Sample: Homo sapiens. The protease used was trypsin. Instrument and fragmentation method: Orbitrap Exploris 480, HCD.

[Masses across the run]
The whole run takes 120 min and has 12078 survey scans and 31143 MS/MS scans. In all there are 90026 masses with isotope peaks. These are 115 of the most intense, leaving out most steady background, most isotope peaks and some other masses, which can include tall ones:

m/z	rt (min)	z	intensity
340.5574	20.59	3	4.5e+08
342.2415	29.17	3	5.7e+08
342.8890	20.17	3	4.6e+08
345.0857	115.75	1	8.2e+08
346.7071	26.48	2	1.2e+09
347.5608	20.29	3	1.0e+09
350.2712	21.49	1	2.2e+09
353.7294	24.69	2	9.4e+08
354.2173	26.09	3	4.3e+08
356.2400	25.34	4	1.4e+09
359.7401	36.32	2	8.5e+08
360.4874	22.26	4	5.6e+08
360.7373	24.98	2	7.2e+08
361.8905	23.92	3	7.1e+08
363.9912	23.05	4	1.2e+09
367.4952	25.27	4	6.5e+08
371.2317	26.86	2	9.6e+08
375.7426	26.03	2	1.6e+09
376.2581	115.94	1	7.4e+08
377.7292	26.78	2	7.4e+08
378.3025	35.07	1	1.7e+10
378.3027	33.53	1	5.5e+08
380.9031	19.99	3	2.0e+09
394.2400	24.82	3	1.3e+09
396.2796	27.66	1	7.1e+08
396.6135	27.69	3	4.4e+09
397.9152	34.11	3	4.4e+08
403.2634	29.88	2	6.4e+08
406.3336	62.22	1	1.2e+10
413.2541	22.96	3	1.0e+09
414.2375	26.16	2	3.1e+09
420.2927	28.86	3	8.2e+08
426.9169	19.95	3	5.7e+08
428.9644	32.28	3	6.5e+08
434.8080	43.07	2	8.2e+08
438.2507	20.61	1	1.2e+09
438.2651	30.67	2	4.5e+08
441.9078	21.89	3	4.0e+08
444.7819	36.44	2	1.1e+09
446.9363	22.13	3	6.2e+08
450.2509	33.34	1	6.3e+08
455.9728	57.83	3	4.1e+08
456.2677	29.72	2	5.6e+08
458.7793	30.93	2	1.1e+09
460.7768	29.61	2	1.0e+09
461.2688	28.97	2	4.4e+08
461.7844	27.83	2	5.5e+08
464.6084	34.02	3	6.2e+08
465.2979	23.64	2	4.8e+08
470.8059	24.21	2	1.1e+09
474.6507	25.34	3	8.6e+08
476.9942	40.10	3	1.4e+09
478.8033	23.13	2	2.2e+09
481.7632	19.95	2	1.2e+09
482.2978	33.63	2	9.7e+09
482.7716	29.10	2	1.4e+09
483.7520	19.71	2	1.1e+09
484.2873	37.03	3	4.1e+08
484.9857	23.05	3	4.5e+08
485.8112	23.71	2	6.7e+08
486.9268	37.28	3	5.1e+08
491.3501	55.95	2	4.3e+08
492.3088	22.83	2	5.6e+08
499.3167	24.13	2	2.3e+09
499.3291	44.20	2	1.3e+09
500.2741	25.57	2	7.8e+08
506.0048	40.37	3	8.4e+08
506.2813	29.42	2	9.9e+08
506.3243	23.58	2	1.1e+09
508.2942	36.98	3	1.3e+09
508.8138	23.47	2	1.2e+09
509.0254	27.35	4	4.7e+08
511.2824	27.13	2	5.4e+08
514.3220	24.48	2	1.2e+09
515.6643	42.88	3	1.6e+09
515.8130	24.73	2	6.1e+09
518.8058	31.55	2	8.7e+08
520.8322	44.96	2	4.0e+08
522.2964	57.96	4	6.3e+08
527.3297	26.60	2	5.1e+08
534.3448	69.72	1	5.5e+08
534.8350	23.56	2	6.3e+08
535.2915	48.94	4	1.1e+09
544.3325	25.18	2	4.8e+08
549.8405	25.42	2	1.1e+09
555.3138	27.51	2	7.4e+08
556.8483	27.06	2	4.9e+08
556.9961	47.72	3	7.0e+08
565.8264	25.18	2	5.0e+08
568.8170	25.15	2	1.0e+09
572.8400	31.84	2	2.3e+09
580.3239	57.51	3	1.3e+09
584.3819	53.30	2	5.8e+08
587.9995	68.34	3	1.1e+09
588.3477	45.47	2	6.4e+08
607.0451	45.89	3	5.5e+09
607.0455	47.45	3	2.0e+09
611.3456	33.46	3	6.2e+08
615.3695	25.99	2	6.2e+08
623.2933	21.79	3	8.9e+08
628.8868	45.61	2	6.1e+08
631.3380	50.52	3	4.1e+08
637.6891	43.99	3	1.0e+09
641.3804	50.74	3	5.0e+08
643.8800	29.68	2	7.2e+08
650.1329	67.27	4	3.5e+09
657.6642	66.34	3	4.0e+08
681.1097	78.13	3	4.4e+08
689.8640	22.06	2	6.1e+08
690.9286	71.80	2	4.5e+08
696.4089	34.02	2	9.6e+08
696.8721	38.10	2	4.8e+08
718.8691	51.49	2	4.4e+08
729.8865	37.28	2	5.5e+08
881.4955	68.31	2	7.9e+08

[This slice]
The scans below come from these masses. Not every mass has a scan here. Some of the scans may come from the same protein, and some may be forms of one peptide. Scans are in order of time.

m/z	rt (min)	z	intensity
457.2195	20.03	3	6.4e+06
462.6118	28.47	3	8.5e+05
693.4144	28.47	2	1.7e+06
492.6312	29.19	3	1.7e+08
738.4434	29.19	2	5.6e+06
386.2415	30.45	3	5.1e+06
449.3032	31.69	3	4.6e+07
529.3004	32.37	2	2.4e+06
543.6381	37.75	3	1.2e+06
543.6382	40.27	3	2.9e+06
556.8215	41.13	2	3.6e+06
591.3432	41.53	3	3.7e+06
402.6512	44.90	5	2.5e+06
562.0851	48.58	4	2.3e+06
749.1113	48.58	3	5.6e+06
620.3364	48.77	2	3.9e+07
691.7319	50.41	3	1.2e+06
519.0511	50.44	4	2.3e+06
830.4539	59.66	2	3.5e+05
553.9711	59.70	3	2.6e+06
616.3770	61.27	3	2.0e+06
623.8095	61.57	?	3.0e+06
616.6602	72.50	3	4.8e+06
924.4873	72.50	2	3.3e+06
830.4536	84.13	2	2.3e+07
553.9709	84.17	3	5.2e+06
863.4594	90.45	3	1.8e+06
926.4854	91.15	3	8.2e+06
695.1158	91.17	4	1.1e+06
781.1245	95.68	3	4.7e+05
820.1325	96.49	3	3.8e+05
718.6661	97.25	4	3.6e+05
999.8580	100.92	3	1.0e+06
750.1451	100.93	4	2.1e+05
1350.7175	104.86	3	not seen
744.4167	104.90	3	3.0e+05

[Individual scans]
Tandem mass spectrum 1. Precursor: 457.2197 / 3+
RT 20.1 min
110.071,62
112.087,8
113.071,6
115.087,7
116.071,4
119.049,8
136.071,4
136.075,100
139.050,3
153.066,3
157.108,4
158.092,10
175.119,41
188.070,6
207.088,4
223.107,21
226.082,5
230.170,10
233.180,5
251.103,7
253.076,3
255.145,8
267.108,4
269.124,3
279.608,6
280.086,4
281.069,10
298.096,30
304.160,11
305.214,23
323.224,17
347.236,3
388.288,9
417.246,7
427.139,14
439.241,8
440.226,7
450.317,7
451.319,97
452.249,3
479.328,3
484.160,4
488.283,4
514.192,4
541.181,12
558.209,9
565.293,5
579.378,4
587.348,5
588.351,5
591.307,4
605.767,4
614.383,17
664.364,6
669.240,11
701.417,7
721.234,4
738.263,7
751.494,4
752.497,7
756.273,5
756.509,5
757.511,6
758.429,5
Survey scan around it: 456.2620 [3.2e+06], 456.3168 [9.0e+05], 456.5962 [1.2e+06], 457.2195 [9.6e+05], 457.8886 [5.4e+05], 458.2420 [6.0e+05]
ID: C[Carbamidomethyl]HEGGQSYK[TMTpro] [high, 99%]
Source protein: Fibronectin (FN1, P02751)
Peaks accounted for: y1 +K[TMTpro] (451.319); y2 +Y (614.383); y3 +S (701.417); b2 +C[Carbamidomethyl]H (298.096); b3 +E (427.139); b4 +G (484.160); b5 +G (541.181); b6 +Q (669.240); b7 +S (756.273); b2-18 (280.086); b7-18 (738.263); int. SY-28 (223.107); int. SY (251.103); int. HE (267.108); imm. H (110.071); imm. Y (136.075); cleaved tag (305.214)

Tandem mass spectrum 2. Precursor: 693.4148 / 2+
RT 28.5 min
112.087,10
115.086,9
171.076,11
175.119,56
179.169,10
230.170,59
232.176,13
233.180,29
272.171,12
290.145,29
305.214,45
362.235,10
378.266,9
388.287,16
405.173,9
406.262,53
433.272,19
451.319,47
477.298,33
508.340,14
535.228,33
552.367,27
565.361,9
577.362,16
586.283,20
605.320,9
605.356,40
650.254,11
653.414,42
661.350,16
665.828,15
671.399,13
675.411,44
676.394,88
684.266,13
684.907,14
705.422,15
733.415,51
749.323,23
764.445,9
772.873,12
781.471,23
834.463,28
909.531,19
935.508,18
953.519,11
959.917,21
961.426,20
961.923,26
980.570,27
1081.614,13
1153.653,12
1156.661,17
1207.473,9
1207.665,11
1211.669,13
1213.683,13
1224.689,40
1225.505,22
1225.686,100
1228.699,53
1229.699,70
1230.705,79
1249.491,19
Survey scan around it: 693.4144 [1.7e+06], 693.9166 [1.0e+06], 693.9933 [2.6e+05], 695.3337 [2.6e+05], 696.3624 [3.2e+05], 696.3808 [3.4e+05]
ID: [TMTpro]-TAQQTTK[TMTpro] [high, 99%]
Source protein: Fibronectin (FN1, P02751)
Peaks accounted for: y1 +K[TMTpro] (451.319); y2 +T (552.367); y3 +T (653.414); y4 +Q (781.471); y5 +Q (909.531); y6 +A (980.570); b1 +[TMTpro]-T (406.262); b2 +A (477.298); b3 +Q (605.356); b4 +Q (733.415); b5 +T (834.463); b6 +T (935.508); y4-17 (764.445); a1 (378.266); a3 (577.362); a4 (705.422); precursor-17^2+ (684.907); cleaved tag (305.214)

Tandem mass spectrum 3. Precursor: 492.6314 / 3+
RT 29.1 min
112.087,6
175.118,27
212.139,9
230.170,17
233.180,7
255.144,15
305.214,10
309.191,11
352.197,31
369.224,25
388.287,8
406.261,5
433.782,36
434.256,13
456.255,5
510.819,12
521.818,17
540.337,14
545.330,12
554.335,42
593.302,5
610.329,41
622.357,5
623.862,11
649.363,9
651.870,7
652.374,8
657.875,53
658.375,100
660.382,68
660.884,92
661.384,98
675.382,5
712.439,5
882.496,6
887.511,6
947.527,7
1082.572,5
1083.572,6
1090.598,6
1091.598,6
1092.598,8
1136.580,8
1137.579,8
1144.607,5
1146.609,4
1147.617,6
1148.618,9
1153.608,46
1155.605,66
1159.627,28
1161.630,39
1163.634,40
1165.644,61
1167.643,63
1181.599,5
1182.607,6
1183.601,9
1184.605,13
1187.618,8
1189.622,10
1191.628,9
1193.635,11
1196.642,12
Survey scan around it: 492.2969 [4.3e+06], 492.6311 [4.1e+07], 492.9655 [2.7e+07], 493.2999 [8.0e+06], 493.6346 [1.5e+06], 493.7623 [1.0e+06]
ID: [TMTpro]-EK[TMTpro]PGSPPR [high, 98%]
Source protein: Fibronectin (FN1, P02751)
Peaks accounted for: y1 +R (175.118); y3 +PP (369.224); y4 +S (456.255); y6 +PG (610.329); y7^2+ +K[TMTpro] (521.818); b1 +[TMTpro]-E (434.256); b2^2+ +K[TMTpro] (433.782); b4^2+ +PG (510.819); b5^2+ +S (554.335); y2-17 (255.144); y3-17 (352.197); y6-17 (593.302); b5-18^2+ (545.330); a1 (406.261); imm. R-17 (112.087); cleaved tag (305.214)

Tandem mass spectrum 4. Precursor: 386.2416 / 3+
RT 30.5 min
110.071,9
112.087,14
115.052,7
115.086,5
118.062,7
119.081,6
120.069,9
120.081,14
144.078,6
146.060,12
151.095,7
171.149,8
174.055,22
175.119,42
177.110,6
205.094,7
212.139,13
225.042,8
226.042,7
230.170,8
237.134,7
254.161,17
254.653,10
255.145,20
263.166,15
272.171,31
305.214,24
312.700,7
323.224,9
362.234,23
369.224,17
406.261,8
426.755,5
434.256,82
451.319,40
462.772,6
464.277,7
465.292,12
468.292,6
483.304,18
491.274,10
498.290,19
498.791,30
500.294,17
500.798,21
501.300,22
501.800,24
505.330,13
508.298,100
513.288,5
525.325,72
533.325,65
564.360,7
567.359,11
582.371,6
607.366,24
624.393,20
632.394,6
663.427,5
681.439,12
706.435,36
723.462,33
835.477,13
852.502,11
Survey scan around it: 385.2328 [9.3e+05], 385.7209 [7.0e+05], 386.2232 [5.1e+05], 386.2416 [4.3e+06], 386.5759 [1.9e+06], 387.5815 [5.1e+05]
ID: [TMTpro]-EVVPRPR [fairly high, 95%]
Source protein: Fibronectin (FN1, P02751)
Peaks accounted for: y1 +R (175.119); y2 +P (272.171); y4 +PR (525.325); y4^2+ (263.166); y5 +V (624.393); y5^2+ (312.700); y6 +V (723.462); y6^2+ (362.234); b1 +[TMTpro]-E (434.256); b2 +V (533.325); b3 +V (632.394); y2-18 (254.161); y2-17 (255.145); y4-17 (508.298); y4-17^2+ (254.653); y5-17 (607.366); y6-17 (706.435); a1 (406.261); a2 (505.330); imm. R-17 (112.087); cleaved tag (305.214)

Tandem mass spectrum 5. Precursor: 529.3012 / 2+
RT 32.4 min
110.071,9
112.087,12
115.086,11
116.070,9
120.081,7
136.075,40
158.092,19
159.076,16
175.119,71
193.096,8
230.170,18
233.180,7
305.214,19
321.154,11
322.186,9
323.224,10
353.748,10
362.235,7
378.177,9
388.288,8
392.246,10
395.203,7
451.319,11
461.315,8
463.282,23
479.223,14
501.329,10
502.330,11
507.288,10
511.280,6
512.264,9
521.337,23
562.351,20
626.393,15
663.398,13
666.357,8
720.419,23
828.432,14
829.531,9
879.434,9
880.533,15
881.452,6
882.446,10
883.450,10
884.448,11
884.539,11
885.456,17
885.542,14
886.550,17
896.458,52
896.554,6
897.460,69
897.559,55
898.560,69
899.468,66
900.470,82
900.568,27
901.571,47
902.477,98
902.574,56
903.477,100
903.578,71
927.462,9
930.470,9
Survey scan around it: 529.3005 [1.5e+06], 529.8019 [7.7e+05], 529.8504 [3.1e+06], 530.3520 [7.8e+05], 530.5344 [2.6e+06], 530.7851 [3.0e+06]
ID: [TMTpro]-SAVTGYR [high, 98%]
Source protein: Fibronectin (FN1, P02751)
Peaks accounted for: y1 +R (175.119); y3 +GY (395.203); y6 +AVT (666.357); b1 +[TMTpro]-S (392.246); b2 +A (463.282); b3 +V (562.351); b4 +T (663.398); b5 +G (720.419); y1-17 (158.092); y2-17 (321.154); y3-17 (378.177); y4-17 (479.223); imm. R-17 (112.087); imm. Y (136.075); cleaved tag (305.214)

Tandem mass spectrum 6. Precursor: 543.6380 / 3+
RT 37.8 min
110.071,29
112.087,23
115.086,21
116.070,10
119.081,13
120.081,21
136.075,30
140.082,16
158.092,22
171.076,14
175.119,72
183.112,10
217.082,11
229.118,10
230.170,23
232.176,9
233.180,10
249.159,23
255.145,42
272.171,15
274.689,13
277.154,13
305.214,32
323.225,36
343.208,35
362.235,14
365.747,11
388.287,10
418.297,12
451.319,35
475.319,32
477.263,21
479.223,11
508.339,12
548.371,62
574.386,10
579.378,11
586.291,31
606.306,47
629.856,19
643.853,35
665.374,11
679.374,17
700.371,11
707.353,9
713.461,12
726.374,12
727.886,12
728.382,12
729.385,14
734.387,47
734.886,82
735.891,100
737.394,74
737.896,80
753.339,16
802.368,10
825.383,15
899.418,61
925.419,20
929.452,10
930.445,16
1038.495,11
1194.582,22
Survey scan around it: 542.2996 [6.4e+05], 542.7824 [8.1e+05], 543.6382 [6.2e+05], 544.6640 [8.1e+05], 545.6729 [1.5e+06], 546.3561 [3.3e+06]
ID: [TMTpro]-LGVRPSQ[Deamidated]GGEAPR [fairly high, 95%]
Source protein: Fibronectin (FN1, P02751)
Peaks accounted for: y1 +R (175.119); y2 +P (272.171); y3 +A (343.208); y6 +GGE (586.291); y8 +SQ[Deamidated] (802.368); y9 +P (899.418); y12^2+ +GVR (606.306); b1 +[TMTpro]-L (418.297); b2 +G (475.319); b3 +V (574.386); b4^2+ +R (365.747); b10^2+ (643.853); b11^2+ +A (679.374); y1-17 (158.092); y2-17 (255.145); y10-17 (1038.495); y12-17 (1194.582); b4-17 (713.461); imm. R-17 (112.087); cleaved tag (305.214)

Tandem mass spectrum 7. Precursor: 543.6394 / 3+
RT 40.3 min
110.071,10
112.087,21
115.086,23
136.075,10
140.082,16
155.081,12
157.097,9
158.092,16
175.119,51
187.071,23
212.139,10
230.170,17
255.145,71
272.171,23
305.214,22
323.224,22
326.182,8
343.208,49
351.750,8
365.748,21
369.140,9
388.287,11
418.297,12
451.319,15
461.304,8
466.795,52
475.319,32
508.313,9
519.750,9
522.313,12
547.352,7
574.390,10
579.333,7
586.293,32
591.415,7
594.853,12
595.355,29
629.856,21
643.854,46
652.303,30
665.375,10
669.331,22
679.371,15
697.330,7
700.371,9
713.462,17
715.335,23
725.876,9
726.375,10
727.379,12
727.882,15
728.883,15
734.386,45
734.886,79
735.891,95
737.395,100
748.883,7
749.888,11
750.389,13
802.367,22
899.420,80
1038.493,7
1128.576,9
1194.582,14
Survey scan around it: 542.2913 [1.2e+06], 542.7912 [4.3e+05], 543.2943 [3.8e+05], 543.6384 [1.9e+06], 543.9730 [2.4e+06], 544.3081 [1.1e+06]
The same precursor as scan 6, but 2 min later. Recurring here: scan 6's b10^2+, b11^2+, y1, y2, y3, y6, y8 and y9.
ID: [TMTpro]-LGVRPSQ[Deamidated]GGEAPR [high, 99%]
Source protein: Fibronectin (FN1, P02751)
Peaks accounted for: y1 +R (175.119); y2 +P (272.171); y3 +A (343.208); y6 +GGE (586.293); y7 +Q[Deamidated] (715.335); y8 +S (802.367); y9 +P (899.420); b1 +[TMTpro]-L (418.297); b2 +G (475.319); b3 +V (574.390); b4^2+ +R (365.748); b7^2+ +PSQ[Deamidated] (522.313); b9^2+ +GG (579.333); b10^2+ +E (643.854); b11^2+ +A (679.371); y1-17 (158.092); y2-17 (255.145); y3-17 (326.182); y7-18 (697.330); y10-17 (1038.493); y10-17^2+ (519.750); y12-17 (1194.582); b4-17 (713.462); int. GV (157.097); int. Q[Deamidated]G (187.071); imm. R-17 (112.087); cleaved tag (305.214)

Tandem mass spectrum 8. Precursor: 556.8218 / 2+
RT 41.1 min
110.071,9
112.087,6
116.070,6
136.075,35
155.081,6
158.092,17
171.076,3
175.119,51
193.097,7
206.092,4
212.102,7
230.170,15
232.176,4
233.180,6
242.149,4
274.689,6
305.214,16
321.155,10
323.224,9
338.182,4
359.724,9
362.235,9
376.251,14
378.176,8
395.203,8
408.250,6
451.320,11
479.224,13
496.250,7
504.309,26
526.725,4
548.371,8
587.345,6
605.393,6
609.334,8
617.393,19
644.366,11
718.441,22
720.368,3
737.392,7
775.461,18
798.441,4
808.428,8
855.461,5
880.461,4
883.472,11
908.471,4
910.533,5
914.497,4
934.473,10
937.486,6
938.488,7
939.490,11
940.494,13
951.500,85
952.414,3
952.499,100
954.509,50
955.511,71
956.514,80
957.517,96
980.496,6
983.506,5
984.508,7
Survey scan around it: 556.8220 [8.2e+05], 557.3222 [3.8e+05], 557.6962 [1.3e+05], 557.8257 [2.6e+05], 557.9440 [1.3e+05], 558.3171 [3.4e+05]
ID: [TMTpro]-AQITGYR [high, 99%]
Source protein: Fibronectin (FN1, P02751)
Peaks accounted for: y1 +R (175.119); y2 +Y (338.182); y3 +G (395.203); y4 +T (496.250); y5 +I (609.334); y6 +Q (737.392); b1 +[TMTpro]-A (376.251); b2 +Q (504.309); b3 +I (617.393); b4 +T (718.441); b5 +G (775.461); y1-17 (158.092); y2-17 (321.155); y3-17 (378.176); y4-17 (479.224); y6-17 (720.368); imm. R-17 (112.087); imm. Y (136.075); cleaved tag (305.214)

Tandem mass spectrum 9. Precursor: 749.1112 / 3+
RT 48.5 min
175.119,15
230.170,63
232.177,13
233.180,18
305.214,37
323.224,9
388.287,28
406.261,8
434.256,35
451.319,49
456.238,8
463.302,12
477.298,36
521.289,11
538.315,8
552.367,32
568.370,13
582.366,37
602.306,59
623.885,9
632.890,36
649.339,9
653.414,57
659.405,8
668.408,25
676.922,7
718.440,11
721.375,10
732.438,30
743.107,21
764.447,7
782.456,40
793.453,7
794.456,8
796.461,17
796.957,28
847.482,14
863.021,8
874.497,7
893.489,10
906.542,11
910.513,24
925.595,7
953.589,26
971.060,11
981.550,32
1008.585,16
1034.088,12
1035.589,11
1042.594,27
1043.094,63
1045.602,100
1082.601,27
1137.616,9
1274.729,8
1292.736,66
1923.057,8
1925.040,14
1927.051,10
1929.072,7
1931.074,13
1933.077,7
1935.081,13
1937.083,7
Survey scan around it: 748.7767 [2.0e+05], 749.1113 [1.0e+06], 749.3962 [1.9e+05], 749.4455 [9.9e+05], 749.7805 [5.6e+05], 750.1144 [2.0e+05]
Relative to scan 2, this peptide measures about 859.50 Da heavier. Shared peaks include that scan's y1, y2 and y3.
ID: [TMTpro]-ESK[TMTpro]PLTAQQ[Deamidated]TTK[TMTpro] [high, 99%]
Source protein: Fibronectin (FN1, P02751)
Peaks accounted for: y1 +K[TMTpro] (451.319); y2 +T (552.367); y3 +T (653.414); y4 +Q[Deamidated] (782.456); y5 +Q (910.513); y6 +A (981.550); y7 +T (1082.601); y9 +PL (1292.736); y10^2+ +K[TMTpro] (863.021); y11^2+ +S (906.542); b1 +[TMTpro]-E (434.256); b2 +S (521.289); b3 +K[TMTpro] (953.589); b3^2+ (477.298); b5^2+ +PL (582.366); b6^2+ +T (632.890); b7^2+ +A (668.408); b8^2+ +Q (732.438); b9^2+ +Q[Deamidated] (796.957); b10^2+ +T (847.482); y4-18 (764.447); y5-17 (893.489); y9-18 (1274.729); b6-18^2+ (623.885); b7-18^2+ (659.405); a1 (406.261); a3 (925.595); precursor-18^3+ (743.107); cleaved tag (305.214)

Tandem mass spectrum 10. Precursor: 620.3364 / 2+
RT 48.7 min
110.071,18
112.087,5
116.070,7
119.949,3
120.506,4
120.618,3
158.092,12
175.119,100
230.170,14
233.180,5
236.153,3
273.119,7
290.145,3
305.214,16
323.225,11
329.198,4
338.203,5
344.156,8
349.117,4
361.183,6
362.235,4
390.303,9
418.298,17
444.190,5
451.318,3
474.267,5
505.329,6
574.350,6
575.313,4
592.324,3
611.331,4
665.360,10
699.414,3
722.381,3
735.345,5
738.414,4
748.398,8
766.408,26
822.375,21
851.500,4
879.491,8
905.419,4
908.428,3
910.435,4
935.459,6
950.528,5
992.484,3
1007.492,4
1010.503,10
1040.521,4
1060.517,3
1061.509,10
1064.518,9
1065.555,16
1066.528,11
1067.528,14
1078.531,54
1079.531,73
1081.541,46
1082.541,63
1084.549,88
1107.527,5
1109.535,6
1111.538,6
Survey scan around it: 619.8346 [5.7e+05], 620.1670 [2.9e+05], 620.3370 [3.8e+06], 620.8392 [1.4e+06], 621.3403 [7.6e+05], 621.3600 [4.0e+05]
ID: [TMTpro]-ISC[Carbamidomethyl]TIAN[Deamidated]R [high, 99%]
Source protein: Fibronectin (FN1, P02751)
Peaks accounted for: y1 +R (175.119); y2 +N[Deamidated] (290.145); y3 +A (361.183); y4 +I (474.267); y5 +T (575.313); y6 +C[Carbamidomethyl] (735.345); y7 +S (822.375); b1 +[TMTpro]-I (418.298); b2 +S (505.329); b3 +C[Carbamidomethyl] (665.360); b4 +T (766.408); b5 +I (879.491); b6 +A (950.528); b7 +N[Deamidated] (1065.555); y1-17 (158.092); y2-17 (273.119); y3-17 (344.156); b4-18 (748.398); a1 (390.303); a4 (738.414); a5 (851.500); precursor-18^2+ (611.331); int. SC[Carbamidomethyl]T (349.117); imm. R-17 (112.087); cleaved tag (305.214)

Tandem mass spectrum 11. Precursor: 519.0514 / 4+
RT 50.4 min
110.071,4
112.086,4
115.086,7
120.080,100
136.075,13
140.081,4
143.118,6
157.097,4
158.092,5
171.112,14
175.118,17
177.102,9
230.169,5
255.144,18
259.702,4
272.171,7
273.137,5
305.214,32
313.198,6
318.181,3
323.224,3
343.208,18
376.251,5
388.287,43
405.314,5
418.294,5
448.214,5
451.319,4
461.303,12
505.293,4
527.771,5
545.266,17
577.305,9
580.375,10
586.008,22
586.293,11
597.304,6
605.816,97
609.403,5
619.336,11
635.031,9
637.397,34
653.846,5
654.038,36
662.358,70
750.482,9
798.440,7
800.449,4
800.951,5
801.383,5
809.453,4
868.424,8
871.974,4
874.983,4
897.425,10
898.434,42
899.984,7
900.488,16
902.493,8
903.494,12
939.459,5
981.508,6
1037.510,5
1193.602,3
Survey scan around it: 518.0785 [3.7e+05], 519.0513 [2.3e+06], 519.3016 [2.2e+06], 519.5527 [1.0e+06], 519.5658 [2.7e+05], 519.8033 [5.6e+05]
Compared with scan 7, this peptide measures about 444.28 Da heavier. The peaks in common include that scan's y1, y2, y3 and y6.
ID: IGFK[TMTpro]LGVRPSQGGEAPR [high, 99%]
Source protein: Fibronectin (FN1, P02751)
Peaks accounted for: y1 +R (175.118); y2 +P (272.171); y3 +A (343.208); y6 +GGE (586.293); y8 +SQ (801.383); y9 +P (898.434); y10^2+ +R (527.771); y11^2+ +V (577.305); y12^2+ +G (605.816); y13^2+ +L (662.358); y14^3+ +K[TMTpro] (586.008); y15^3+ +F (635.031); y16^3+ +G (654.038); b2 +IG (171.112); b3 +F (318.181); b4 +K[TMTpro] (750.482); y1-17 (158.092); y2-17 (255.144); y10-17 (1037.510); y12-17 (1193.602); y12-17^2+ (597.304); y13-17^2+ (653.846); a2 (143.118); int. GV (157.097); int. GVR (313.198); int. FK[TMTpro] (580.375); int. GFK[TMTpro] (637.397); imm. R-17 (112.086); imm. F (120.080); cleaved tag (305.214)

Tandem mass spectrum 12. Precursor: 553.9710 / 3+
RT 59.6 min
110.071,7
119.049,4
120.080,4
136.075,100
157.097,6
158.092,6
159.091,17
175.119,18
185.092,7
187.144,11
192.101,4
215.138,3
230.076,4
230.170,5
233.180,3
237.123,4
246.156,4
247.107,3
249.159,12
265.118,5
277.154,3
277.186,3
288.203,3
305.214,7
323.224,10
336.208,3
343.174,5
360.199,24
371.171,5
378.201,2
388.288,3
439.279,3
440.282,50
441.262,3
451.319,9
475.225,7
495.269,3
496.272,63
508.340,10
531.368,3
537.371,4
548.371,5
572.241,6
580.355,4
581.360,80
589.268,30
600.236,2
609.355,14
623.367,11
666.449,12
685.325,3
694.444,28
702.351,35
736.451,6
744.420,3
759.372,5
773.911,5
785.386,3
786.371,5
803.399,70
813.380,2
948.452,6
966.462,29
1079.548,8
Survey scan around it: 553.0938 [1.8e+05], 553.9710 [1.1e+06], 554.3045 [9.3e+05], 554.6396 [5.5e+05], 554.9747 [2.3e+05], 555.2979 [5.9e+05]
ID: [TMTpro]-IYLYTLNDNAR [high, 99%]
Source protein: Fibronectin (FN1, P02751)
Peaks accounted for: y1 +R (175.119); y2 +A (246.156); y3 +N (360.199); y4 +D (475.225); y5 +N (589.268); y6 +L (702.351); y7 +T (803.399); y8 +Y (966.462); y9 +L (1079.548); b2 +[TMTpro]-IY (581.360); b3 +L (694.444); y1-17 (158.092); y3-17 (343.174); y5-17 (572.241); y6-17 (685.325); y7-18 (785.386); y7-17 (786.371); y8-18 (948.452); a3 (666.449); int. TL-28 (187.144); int. TL (215.138); int. ND (230.076); int. YT-28 (237.123); int. YT-18 (247.107); int. YL-28 (249.159); int. YT (265.118); int. YL (277.154); int. LYT (378.201); imm. Y (136.075); cleaved tag (305.214)

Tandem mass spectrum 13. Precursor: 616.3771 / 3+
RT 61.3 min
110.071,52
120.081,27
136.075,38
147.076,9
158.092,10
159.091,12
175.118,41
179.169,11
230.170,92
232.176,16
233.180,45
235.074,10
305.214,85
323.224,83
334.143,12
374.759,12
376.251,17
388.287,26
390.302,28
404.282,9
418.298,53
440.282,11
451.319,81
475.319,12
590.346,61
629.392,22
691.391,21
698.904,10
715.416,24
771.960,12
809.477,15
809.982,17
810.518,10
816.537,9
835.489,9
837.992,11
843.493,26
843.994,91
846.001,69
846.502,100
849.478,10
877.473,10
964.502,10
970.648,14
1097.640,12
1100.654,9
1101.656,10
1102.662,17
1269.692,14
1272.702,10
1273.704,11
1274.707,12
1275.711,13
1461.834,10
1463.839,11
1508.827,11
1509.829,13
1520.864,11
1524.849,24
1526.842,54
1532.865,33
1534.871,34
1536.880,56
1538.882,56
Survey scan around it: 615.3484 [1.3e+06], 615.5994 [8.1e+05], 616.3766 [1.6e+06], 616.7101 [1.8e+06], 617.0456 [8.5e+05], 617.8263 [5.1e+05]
ID: [TMTpro]-IGDTWSK[TMTpro]K[TMTpro] [high, 99%]
Source protein: Fibronectin (FN1, P02751)
Peaks accounted for: y1 +K[TMTpro] (451.319); y3 +SK[TMTpro] (970.648); y5^2+ +TW (629.392); y7^2+ +GD (715.416); b1 +[TMTpro]-I (418.298); b2 +G (475.319); b3 +D (590.346); b4 +T (691.391); b5 +W (877.473); b6 +S (964.502); b7^2+ +K[TMTpro] (698.904); a1 (390.302); a5 (849.478); imm. W (159.091); cleaved tag (305.214)

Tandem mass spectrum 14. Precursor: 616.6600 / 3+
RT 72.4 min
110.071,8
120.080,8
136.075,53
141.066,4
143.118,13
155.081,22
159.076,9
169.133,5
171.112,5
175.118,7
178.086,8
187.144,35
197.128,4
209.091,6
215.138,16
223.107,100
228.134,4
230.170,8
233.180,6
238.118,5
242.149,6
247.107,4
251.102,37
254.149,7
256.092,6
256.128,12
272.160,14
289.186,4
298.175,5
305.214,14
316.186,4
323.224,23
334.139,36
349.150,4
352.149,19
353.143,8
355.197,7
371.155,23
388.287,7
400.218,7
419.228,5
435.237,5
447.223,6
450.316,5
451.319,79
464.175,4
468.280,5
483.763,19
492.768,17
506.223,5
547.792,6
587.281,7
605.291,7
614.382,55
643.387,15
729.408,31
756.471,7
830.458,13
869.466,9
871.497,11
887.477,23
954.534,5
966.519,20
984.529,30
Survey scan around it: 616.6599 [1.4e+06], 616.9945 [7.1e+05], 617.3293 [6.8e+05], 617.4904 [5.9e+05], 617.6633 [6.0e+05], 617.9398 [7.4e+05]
ID: SYTITGLQPGTDYK[TMTpro] [high, 99%]
Source protein: Fibronectin (FN1, P02751)
Peaks accounted for: y1 +K[TMTpro] (451.319); y2 +Y (614.382); y3 +D (729.408); y4 +T (830.458); y5 +G (887.477); y6 +P (984.529); y6^2+ (492.768); b2 +SY (251.102); b3 +T (352.149); y5-18 (869.466); y5-18^2+ (435.237); y6-18 (966.519); y6-18^2+ (483.763); y7-18^2+ (547.792); b3-18 (334.139); b4-18 (447.223); b6-18 (605.291); a2 (223.107); int. TG-18 (141.066); int. GL-28 (143.118); int. PG (155.081); int. TG (159.076); int. GL (171.112); int. TI-28 (187.144); int. TI-18 (197.128); int. TI (215.138); int. PGT-18 (238.118); int. LQ (242.149); int. ITG-18 (254.149); int. PGT (256.128); int. ITG (272.160); int. TIT-18 (298.175); int. TIT (316.186); int. PGTD (371.155); int. TGLQ (400.218); imm. Y (136.075); cleaved tag (305.214)

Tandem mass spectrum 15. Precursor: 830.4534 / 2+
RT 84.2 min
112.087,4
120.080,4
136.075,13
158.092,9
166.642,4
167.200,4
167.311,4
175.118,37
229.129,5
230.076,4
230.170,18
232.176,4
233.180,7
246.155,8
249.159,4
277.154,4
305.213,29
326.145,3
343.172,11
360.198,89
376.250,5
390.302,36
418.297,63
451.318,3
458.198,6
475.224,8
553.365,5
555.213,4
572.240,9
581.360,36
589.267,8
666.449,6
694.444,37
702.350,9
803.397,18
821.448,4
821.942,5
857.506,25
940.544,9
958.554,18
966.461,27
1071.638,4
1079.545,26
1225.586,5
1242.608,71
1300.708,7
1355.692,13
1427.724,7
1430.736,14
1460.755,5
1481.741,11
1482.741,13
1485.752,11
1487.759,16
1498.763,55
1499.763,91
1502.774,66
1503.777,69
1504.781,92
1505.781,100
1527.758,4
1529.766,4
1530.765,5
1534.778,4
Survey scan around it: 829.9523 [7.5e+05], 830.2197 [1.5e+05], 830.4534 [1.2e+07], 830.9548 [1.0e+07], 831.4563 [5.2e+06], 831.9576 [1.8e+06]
Same neutral mass as scan 12, in a different charge state, but 25 min later. Shared peaks include that scan's y2, y3, y4, y5, y6, y7, y8 and y9.
ID: [TMTpro]-IYLYTLNDNAR [high, 99%]
Source protein: Fibronectin (FN1, P02751)
Peaks accounted for: y1 +R (175.118); y2 +A (246.155); y3 +N (360.198); y4 +D (475.224); y5 +N (589.267); y6 +L (702.350); y7 +T (803.397); y8 +Y (966.461); y9 +L (1079.545); y10 +Y (1242.608); b1 +[TMTpro]-I (418.297); b2 +Y (581.360); b3 +L (694.444); b4 +Y (857.506); b5 +T (958.554); b6 +L (1071.638); b8 +ND (1300.708); y1-17 (158.092); y2-17 (229.129); y3-17 (343.172); y4-17 (458.198); y5-17 (572.240); y10-17 (1225.586); b5-18 (940.544); a1 (390.302); a2 (553.365); a3 (666.449); precursor-18^2+ (821.448); precursor-17^2+ (821.942); int. ND (230.076); int. YL-28 (249.159); int. YL (277.154); imm. R-17 (112.087); imm. Y (136.075); cleaved tag (305.213)

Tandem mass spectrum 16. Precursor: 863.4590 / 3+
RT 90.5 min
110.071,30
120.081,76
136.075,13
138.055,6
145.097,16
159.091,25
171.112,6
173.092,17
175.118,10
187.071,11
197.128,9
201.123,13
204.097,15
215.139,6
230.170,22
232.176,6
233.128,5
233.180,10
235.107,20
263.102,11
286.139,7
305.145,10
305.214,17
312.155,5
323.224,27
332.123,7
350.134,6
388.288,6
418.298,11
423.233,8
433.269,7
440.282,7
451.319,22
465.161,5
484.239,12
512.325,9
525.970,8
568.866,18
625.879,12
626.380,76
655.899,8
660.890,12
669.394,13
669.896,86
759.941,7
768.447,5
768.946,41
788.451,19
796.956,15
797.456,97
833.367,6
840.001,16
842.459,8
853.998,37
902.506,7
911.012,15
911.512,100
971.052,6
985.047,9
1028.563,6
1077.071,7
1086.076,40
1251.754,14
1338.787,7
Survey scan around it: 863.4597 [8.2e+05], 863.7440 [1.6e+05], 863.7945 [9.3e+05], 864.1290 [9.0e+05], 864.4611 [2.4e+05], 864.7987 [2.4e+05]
ID: [TMTpro]-QK[TMTpro]TGLDSPTGIDFSDITAN [high, 99%]
Source protein: Fibronectin (FN1, P02751)
Peaks accounted for: y2 +AN (204.097); y3 +T (305.145); b1 +[TMTpro]-Q (433.269); b4^2+ +K[TMTpro]TG (512.325); b5^2+ +L (568.866); b6 +D (1251.754); b6^2+ (626.380); b7 +S (1338.787); b7^2+ (669.896); b9^2+ +PT (768.946); b10^2+ +G (797.456); b11^2+ +I (853.998); b12^2+ +D (911.512); b13^2+ +F (985.047); b14^2+ +S (1028.563); b15^2+ +D (1086.076); y2-17 (187.071); b7-18^2+ (660.890); b9-18^2+ (759.941); b10-18^2+ (788.451); b12-18^2+ (902.506); b15-18^2+ (1077.071); int. TA-28 (145.097); int. GL (171.112); int. TA (173.092); int. IT-18 (197.128); int. IT (215.139); int. FS (235.107); int. DF (263.102); int. GLD (286.139); int. DFS-18 (332.123); int. DFS (350.134); int. DFSD (465.161); int. PTGID (484.239); imm. F (120.081); cleaved tag (305.214)

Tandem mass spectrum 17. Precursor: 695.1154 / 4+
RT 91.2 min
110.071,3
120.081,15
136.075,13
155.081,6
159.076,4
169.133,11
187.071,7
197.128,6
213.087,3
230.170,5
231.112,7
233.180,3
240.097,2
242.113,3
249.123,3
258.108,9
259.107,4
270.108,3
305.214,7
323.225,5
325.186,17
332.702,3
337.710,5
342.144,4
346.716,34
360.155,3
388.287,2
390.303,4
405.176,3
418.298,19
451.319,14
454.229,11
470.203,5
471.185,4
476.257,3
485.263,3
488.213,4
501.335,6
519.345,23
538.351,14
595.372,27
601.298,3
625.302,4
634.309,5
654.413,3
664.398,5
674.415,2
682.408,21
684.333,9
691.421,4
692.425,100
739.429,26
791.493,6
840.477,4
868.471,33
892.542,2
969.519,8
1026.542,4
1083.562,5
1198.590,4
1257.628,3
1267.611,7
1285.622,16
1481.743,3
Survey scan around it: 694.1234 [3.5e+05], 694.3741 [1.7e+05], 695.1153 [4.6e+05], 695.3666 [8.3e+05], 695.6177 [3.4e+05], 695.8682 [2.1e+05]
ID: [TMTpro]-ITYGETGGN[Deamidated]SPVQEFTVPGSK[TMTpro] [high, 99%]
Source protein: Fibronectin (FN1, P02751)
Peaks accounted for: y1 +K[TMTpro] (451.319); y2 +S (538.351); y3 +G (595.372); y4 +P (692.425); y4^2+ (346.716); y5 +V (791.493); y6 +T (892.542); b1 +[TMTpro]-I (418.298); b2 +T (519.345); b3 +Y (682.408); b4 +G (739.429); b5 +E (868.471); b6 +T (969.519); b7 +G (1026.542); b8 +G (1083.562); b9 +N[Deamidated] (1198.590); b10 +S (1285.622); b12 +PV (1481.743); y4-18 (674.415); y4-18^2+ (337.710); b2-18 (501.335); b3-18 (664.398); b10-18 (1267.611); a1 (390.303); a3 (654.413); a5 (840.477); a10 (1257.628); int. PG (155.081); int. TG (159.076); int. PV-28 (169.133); int. GE (187.071); int. PV (197.128); int. FT-18 (231.112); int. QE-18 (240.097); int. PGS (242.113); int. FT (249.123); int. QE (258.108); int. PVQ (325.186); int. QEF (405.176); int. PVQE (454.229); int. PVQEF (601.298); imm. F (120.081); imm. Y (136.075); cleaved tag (305.214)

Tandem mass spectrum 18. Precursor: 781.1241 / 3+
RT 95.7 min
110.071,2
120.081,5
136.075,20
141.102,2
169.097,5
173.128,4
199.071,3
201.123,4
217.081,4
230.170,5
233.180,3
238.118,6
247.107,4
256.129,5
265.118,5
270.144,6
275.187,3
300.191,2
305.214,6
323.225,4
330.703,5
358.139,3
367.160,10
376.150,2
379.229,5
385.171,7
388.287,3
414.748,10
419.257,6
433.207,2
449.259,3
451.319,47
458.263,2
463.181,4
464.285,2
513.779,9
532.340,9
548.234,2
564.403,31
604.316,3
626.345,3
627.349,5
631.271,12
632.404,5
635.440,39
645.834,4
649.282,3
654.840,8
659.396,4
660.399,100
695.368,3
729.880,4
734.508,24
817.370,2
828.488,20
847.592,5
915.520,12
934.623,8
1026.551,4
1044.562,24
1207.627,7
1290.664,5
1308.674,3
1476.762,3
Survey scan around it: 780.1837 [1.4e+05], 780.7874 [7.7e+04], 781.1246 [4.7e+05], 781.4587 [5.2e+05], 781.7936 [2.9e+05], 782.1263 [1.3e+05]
ID: [TMTpro]-NLQPASEYTVSLVAIK[TMTpro] [high, 99%]
Source protein: Fibronectin (FN1, P02751)
Peaks accounted for: y1 +K[TMTpro] (451.319); y2 +I (564.403); y3 +A (635.440); y4 +V (734.508); y5 +L (847.592); y6 +S (934.623); b1 +[TMTpro]-N (419.257); b2 +L (532.340); b3 +Q (660.399); b5 +PA (828.488); b6 +S (915.520); b7 +E (1044.562); b8 +Y (1207.627); b9 +T (1308.674); b7-18 (1026.551); b9-18 (1290.664); b11-18 (1476.762); a3 (632.404); int. PA-28 (141.102); int. PA (169.097); int. TV-28 (173.128); int. SE-18 (199.071); int. TV (201.123); int. SE (217.081); int. PAS-18 (238.118); int. YT-18 (247.107); int. PAS (256.129); int. YT (265.118); int. VSL (300.191); int. PASE (385.171); int. PASEY (548.234); int. PASEYT (649.282); imm. Y (136.075); cleaved tag (305.214)

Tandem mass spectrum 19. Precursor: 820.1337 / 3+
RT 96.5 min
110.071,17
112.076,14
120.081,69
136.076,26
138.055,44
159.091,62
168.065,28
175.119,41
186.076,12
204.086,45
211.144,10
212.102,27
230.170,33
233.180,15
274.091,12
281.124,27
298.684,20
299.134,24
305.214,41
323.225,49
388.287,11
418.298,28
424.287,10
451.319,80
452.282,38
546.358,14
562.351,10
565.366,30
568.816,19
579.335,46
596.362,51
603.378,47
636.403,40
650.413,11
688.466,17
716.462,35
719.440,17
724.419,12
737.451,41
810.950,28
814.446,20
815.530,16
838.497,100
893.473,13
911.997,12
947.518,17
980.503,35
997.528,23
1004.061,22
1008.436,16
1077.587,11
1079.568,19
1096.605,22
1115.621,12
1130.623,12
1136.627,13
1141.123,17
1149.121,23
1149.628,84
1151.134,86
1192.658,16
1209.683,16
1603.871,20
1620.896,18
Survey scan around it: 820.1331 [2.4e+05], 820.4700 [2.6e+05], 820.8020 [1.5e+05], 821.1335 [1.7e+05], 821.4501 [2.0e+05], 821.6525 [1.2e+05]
ID: [TMTpro]-FLATTPNSLLVSWQPPRAR [high, 99%]
Source protein: Fibronectin (FN1, P02751)
Peaks accounted for: y1 +R (175.119); y5 (596.362); y5^2+ (298.684); y6 +Q (724.419); y8 +SW (997.528); y9 +V (1096.605); y10 +L (1209.683); y14 (1620.896); y14^2+ (810.950); y16^2+ +TT (911.997); y17^2+ +A (947.518); y18^2+ +L (1004.061); b1 +[TMTpro]-F (452.282); b2 +L (565.366); b3 +A (636.403); b4 +T (737.451); b5 +T (838.497); b8 +PNS (1136.627); y5-17 (579.335); y7-17 (893.473); y8-17 (980.503); y9-17 (1079.568); y10-17 (1192.658); y14-17 (1603.871); b4-18 (719.440); a1 (424.287); int. PN (212.102); int. PNS-18 (281.124); int. PNS (299.134); imm. F (120.081); imm. W (159.091); cleaved tag (305.214)

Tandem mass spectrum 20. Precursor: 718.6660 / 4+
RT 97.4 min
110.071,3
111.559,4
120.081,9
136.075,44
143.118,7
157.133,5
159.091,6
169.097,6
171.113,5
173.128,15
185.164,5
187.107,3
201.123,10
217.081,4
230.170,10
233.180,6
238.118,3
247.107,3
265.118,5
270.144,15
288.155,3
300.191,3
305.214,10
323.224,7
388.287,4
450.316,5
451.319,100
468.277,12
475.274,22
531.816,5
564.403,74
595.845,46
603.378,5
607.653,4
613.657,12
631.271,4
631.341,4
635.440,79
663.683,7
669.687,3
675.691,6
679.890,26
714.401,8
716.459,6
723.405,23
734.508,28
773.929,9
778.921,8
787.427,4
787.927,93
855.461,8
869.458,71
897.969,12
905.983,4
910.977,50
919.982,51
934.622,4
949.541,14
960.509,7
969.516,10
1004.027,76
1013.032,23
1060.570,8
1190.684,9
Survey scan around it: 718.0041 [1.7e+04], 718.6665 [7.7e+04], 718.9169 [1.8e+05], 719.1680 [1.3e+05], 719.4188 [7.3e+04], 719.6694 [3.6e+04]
Against scan 18, the neutral mass is about 530.28 Da heavier. The peaks in common include that scan's y1, y2, y3, y4 and y6. Moved by the same mass: that scan's b1 to 949.541 (b5 here), b3 to 1190.684 (b7 here).
ID: [TMTpro]-YPLRN[Deamidated]LQPASEYTVSLVAIK[TMTpro] [high, 98%]
Source protein: Fibronectin (FN1, P02751)
Peaks accounted for: y1 +K[TMTpro] (451.319); y2 +I (564.403); y3 +A (635.440); y4 +V (734.508); y6 +SL (934.622); b1 +[TMTpro]-Y (468.277); b5 (949.541); b5^2+ (475.274); b6^2+ +L (531.816); b7 +Q (1190.684); b7^2+ (595.845); b9^2+ +PA (679.890); b10^2+ +S (723.405); b11^2+ +E (787.927); b12^2+ +Y (869.458); b13^2+ +T (919.982); b14^2+ +V (969.516); b15^2+ +S (1013.032); b11-18^2+ (778.921); b13-18^2+ (910.977); b14-18^2+ (960.509); b15-18^2+ (1004.027); b16-18^2+ (1060.570); int. VA-28 (143.118); int. PA (169.097); int. VA (171.113); int. TV-28 (173.128); int. VS (187.107); int. TV (201.123); int. SE (217.081); int. YT-18 (247.107); int. YT (265.118); int. TVS-18 (270.144); int. TVS (288.155); int. VSL (300.191); imm. Y (136.075); cleaved tag (305.214)

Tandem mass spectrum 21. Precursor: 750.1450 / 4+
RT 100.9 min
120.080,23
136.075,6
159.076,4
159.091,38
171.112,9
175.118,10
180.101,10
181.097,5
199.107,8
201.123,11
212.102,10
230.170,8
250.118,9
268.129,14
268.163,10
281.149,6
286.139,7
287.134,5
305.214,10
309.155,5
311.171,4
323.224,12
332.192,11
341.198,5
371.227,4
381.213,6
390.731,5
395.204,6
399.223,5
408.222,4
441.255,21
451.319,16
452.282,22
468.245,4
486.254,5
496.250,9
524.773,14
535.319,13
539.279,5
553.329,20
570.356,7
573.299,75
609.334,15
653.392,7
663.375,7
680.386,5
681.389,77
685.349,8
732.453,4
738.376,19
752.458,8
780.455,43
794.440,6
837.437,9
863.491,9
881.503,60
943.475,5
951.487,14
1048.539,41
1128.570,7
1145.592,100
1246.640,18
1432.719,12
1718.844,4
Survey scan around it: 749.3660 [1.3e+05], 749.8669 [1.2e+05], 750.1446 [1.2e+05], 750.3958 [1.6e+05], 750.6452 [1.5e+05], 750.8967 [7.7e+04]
ID: [TMTpro]-FTQVTPTSLSAQWTPPNVQ[Deamidated]LTGYR [high, 99%]
Source protein: Fibronectin (FN1, P02751)
Peaks accounted for: y1 +R (175.118); y3 +GY (395.204); y4 +T (496.250); y5 +L (609.334); y6 +Q[Deamidated] (738.376); y7 +V (837.437); y8 +N (951.487); y9 +P (1048.539); y9^2+ (524.773); y10 +P (1145.592); y10^2+ (573.299); y11 +T (1246.640); y12 +W (1432.719); y15 +SAQ (1718.844); b1 +[TMTpro]-F (452.282); b2 +T (553.329); b3 +Q (681.389); b4 +V (780.455); b5 +T (881.503); y10-17 (1128.570); b2-18 (535.319); b3-18 (663.375); b5-18 (863.491); a3 (653.392); a4 (752.458); int. SA (159.076); int. TP-28 (171.112); int. TP-18 (181.097); int. TP (199.107); int. VT (201.123); int. PN (212.102); int. PTS-18 (268.129); int. PTS (286.139); int. SAQ (287.134); int. PPN (309.155); int. PNV (311.171); int. VTPT (399.223); int. PPNV (408.222); int. PTSLS (486.254); imm. F (120.080); imm. Y (136.075); imm. W (159.091); cleaved tag (305.214)

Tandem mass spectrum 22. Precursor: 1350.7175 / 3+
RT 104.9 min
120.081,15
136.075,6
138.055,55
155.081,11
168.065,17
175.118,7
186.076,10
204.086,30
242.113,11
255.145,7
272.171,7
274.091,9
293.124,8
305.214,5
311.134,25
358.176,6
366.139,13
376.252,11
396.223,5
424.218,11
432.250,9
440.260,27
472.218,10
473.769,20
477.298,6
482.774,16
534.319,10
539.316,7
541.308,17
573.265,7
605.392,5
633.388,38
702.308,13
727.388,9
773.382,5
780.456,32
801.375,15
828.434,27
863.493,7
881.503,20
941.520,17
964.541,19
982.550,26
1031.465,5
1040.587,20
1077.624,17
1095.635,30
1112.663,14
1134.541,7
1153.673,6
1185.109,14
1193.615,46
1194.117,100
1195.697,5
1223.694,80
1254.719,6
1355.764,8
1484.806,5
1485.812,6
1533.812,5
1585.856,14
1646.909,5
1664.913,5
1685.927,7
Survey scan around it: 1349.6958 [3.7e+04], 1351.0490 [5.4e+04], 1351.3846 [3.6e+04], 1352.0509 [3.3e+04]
ID: [TMTpro]-ATGVFTTLQPGSSIPPYNTEVTETTIVITWTPAPR [high, 99%]
Source protein: Fibronectin (FN1, P02751)
Peaks accounted for: y1 +R (175.118); y2 +P (272.171); y4 +PA (440.260); y5 +T (541.308); y6 +W (727.388); y7 +T (828.434); y8 +I (941.520); y9 +V (1040.587); y10 +I (1153.673); y11 +T (1254.719); y12 +T (1355.764); y13 +E (1484.806); y14 +T (1585.856); y21^2+ (1193.615); b1 +[TMTpro]-A (376.252); b2 +T (477.298); b3 +G (534.319); b4 +V (633.388); b5 +F (780.456); b6 +T (881.503); b7 +T (982.550); b8 +L (1095.635); b9 +Q (1223.694); b14 (1664.913); y2-17 (255.145); y21-17^2+ (1185.109); b6-18 (863.493); b7-18 (964.541); b8-18 (1077.624); b13-18 (1533.812); b14-18 (1646.909); a4 (605.392); a9 (1195.697); int. PG (155.081); int. PGS (242.113); int. PPY (358.176); int. LQPG (396.223); int. PPYN (472.218); int. PPYNT (573.265); int. PPYNTE (702.308); imm. F (120.081); imm. Y (136.075); cleaved tag (305.214); y21^2+ iso1 (1194.117); y13 iso1 (1485.812)

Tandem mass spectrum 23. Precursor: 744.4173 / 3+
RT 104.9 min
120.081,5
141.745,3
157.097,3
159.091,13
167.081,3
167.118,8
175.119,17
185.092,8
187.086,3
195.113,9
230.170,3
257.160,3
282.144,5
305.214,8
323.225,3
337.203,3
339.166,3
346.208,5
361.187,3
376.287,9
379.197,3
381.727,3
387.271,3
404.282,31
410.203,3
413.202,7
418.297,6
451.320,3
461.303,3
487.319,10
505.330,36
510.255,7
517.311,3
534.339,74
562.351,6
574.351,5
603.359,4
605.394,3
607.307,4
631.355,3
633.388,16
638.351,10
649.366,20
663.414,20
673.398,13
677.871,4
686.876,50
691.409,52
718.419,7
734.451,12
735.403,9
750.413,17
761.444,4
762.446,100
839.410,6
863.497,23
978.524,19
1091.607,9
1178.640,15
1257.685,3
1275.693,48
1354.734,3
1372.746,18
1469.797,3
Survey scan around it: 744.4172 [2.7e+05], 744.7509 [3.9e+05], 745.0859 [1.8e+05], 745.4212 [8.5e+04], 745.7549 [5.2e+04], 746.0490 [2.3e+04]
ID: [TMTpro]-VTWAPPPSIDLTN[Deamidated]FLVR [high, 99%]
Source protein: Fibronectin (FN1, P02751)
Peaks accounted for: y1 +R (175.119); y3 +LV (387.271); y4 +F (534.339); y5 +N[Deamidated] (649.366); y6 +T (750.413); y7 +L (863.497); y8 +D (978.524); y9 +I (1091.607); y10 +S (1178.640); y11 +P (1275.693); y11^2+ (638.351); y12 +P (1372.746); y12^2+ (686.876); y13 +P (1469.797); y13^2+ (735.403); b1 +[TMTpro]-V (404.282); b2 +T (505.330); b3 +W (691.409); b4 +A (762.446); y2-17 (257.160); y4-17 (517.311); y11-18 (1257.685); y12-18 (1354.734); y12-18^2+ (677.871); b2-18 (487.319); b3-18 (673.398); a1 (376.287); a3 (663.414); a4 (734.451); int. PS-28 (157.097); int. PS-18 (167.081); int. PP-28 (167.118); int. PS (185.092); int. PP (195.113); int. PPS (282.144); int. PPPS (379.197); int. PSID (413.202); int. PPSID (510.255); int. PPPSID (607.307); imm. F (120.081); imm. W (159.091); cleaved tag (305.214)

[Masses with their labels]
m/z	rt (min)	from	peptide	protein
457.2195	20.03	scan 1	C[Carbamidomethyl]HEGGQSYK[TMTpro]	FN1
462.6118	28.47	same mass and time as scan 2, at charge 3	[TMTpro]-TAQQTTK[TMTpro]	FN1
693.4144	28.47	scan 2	[TMTpro]-TAQQTTK[TMTpro]	FN1
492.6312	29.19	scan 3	[TMTpro]-EK[TMTpro]PGSPPR	FN1
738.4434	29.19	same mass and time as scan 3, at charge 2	[TMTpro]-EK[TMTpro]PGSPPR	FN1
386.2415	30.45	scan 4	[TMTpro]-EVVPRPR	FN1
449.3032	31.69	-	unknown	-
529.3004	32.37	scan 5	[TMTpro]-SAVTGYR	FN1
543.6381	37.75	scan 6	[TMTpro]-LGVRPSQ[Deamidated]GGEAPR	FN1
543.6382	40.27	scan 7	[TMTpro]-LGVRPSQ[Deamidated]GGEAPR	FN1
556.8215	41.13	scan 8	[TMTpro]-AQITGYR	FN1
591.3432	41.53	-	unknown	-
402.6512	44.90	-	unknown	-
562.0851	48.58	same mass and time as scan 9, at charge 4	[TMTpro]-ESK[TMTpro]PLTAQQ[Deamidated]TTK[TMTpro]	FN1
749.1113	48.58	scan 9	[TMTpro]-ESK[TMTpro]PLTAQQ[Deamidated]TTK[TMTpro]	FN1
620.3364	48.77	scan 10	[TMTpro]-ISC[Carbamidomethyl]TIAN[Deamidated]R	FN1
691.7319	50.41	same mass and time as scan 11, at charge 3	IGFK[TMTpro]LGVRPSQGGEAPR	FN1
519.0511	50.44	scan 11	IGFK[TMTpro]LGVRPSQGGEAPR	FN1
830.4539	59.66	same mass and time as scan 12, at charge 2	[TMTpro]-IYLYTLNDNAR	FN1
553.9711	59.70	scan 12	[TMTpro]-IYLYTLNDNAR	FN1
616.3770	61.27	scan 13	[TMTpro]-IGDTWSK[TMTpro]K[TMTpro]	FN1
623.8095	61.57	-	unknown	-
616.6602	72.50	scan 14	SYTITGLQPGTDYK[TMTpro]	FN1
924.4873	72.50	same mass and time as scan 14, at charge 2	SYTITGLQPGTDYK[TMTpro]	FN1
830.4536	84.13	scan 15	[TMTpro]-IYLYTLNDNAR	FN1
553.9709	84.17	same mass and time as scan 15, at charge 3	[TMTpro]-IYLYTLNDNAR	FN1
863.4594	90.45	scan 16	[TMTpro]-QK[TMTpro]TGLDSPTGIDFSDITAN	FN1
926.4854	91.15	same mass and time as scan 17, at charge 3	[TMTpro]-ITYGETGGN[Deamidated]SPVQEFTVPGSK[TMTpro]	FN1
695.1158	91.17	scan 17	[TMTpro]-ITYGETGGN[Deamidated]SPVQEFTVPGSK[TMTpro]	FN1
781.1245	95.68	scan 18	[TMTpro]-NLQPASEYTVSLVAIK[TMTpro]	FN1
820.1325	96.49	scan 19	[TMTpro]-FLATTPNSLLVSWQPPRAR	FN1
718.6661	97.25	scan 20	[TMTpro]-YPLRN[Deamidated]LQPASEYTVSLVAIK[TMTpro]	FN1
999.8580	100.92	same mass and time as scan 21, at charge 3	[TMTpro]-FTQVTPTSLSAQWTPPNVQ[Deamidated]LTGYR	FN1
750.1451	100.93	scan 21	[TMTpro]-FTQVTPTSLSAQWTPPNVQ[Deamidated]LTGYR	FN1
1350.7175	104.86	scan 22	[TMTpro]-ATGVFTTLQPGSSIPPYNTEVTETTIVITWTPAPR	FN1
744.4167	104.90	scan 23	[TMTpro]-VTWAPPPSIDLTN[Deamidated]FLVR	FN1

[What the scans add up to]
- Scans 1, 2, 3, 4, 5, 6, 7, 8, 9, 10, 11, 12, 13, 14, 15, 16, 17, 18, 19, 20, 21, 22 and 23: 21 peptides of Fibronectin (FN1, P02751). These scans cover residues 133-149, 242-249, 932-938, 985-996, 1022-1028, 1051-1070, 1078-1129, 1376-1392, 1445-1463, 1571-1591, 1821-1844, 1958-1982, 2002-2020 and 2029-2043 of its 2477 residues.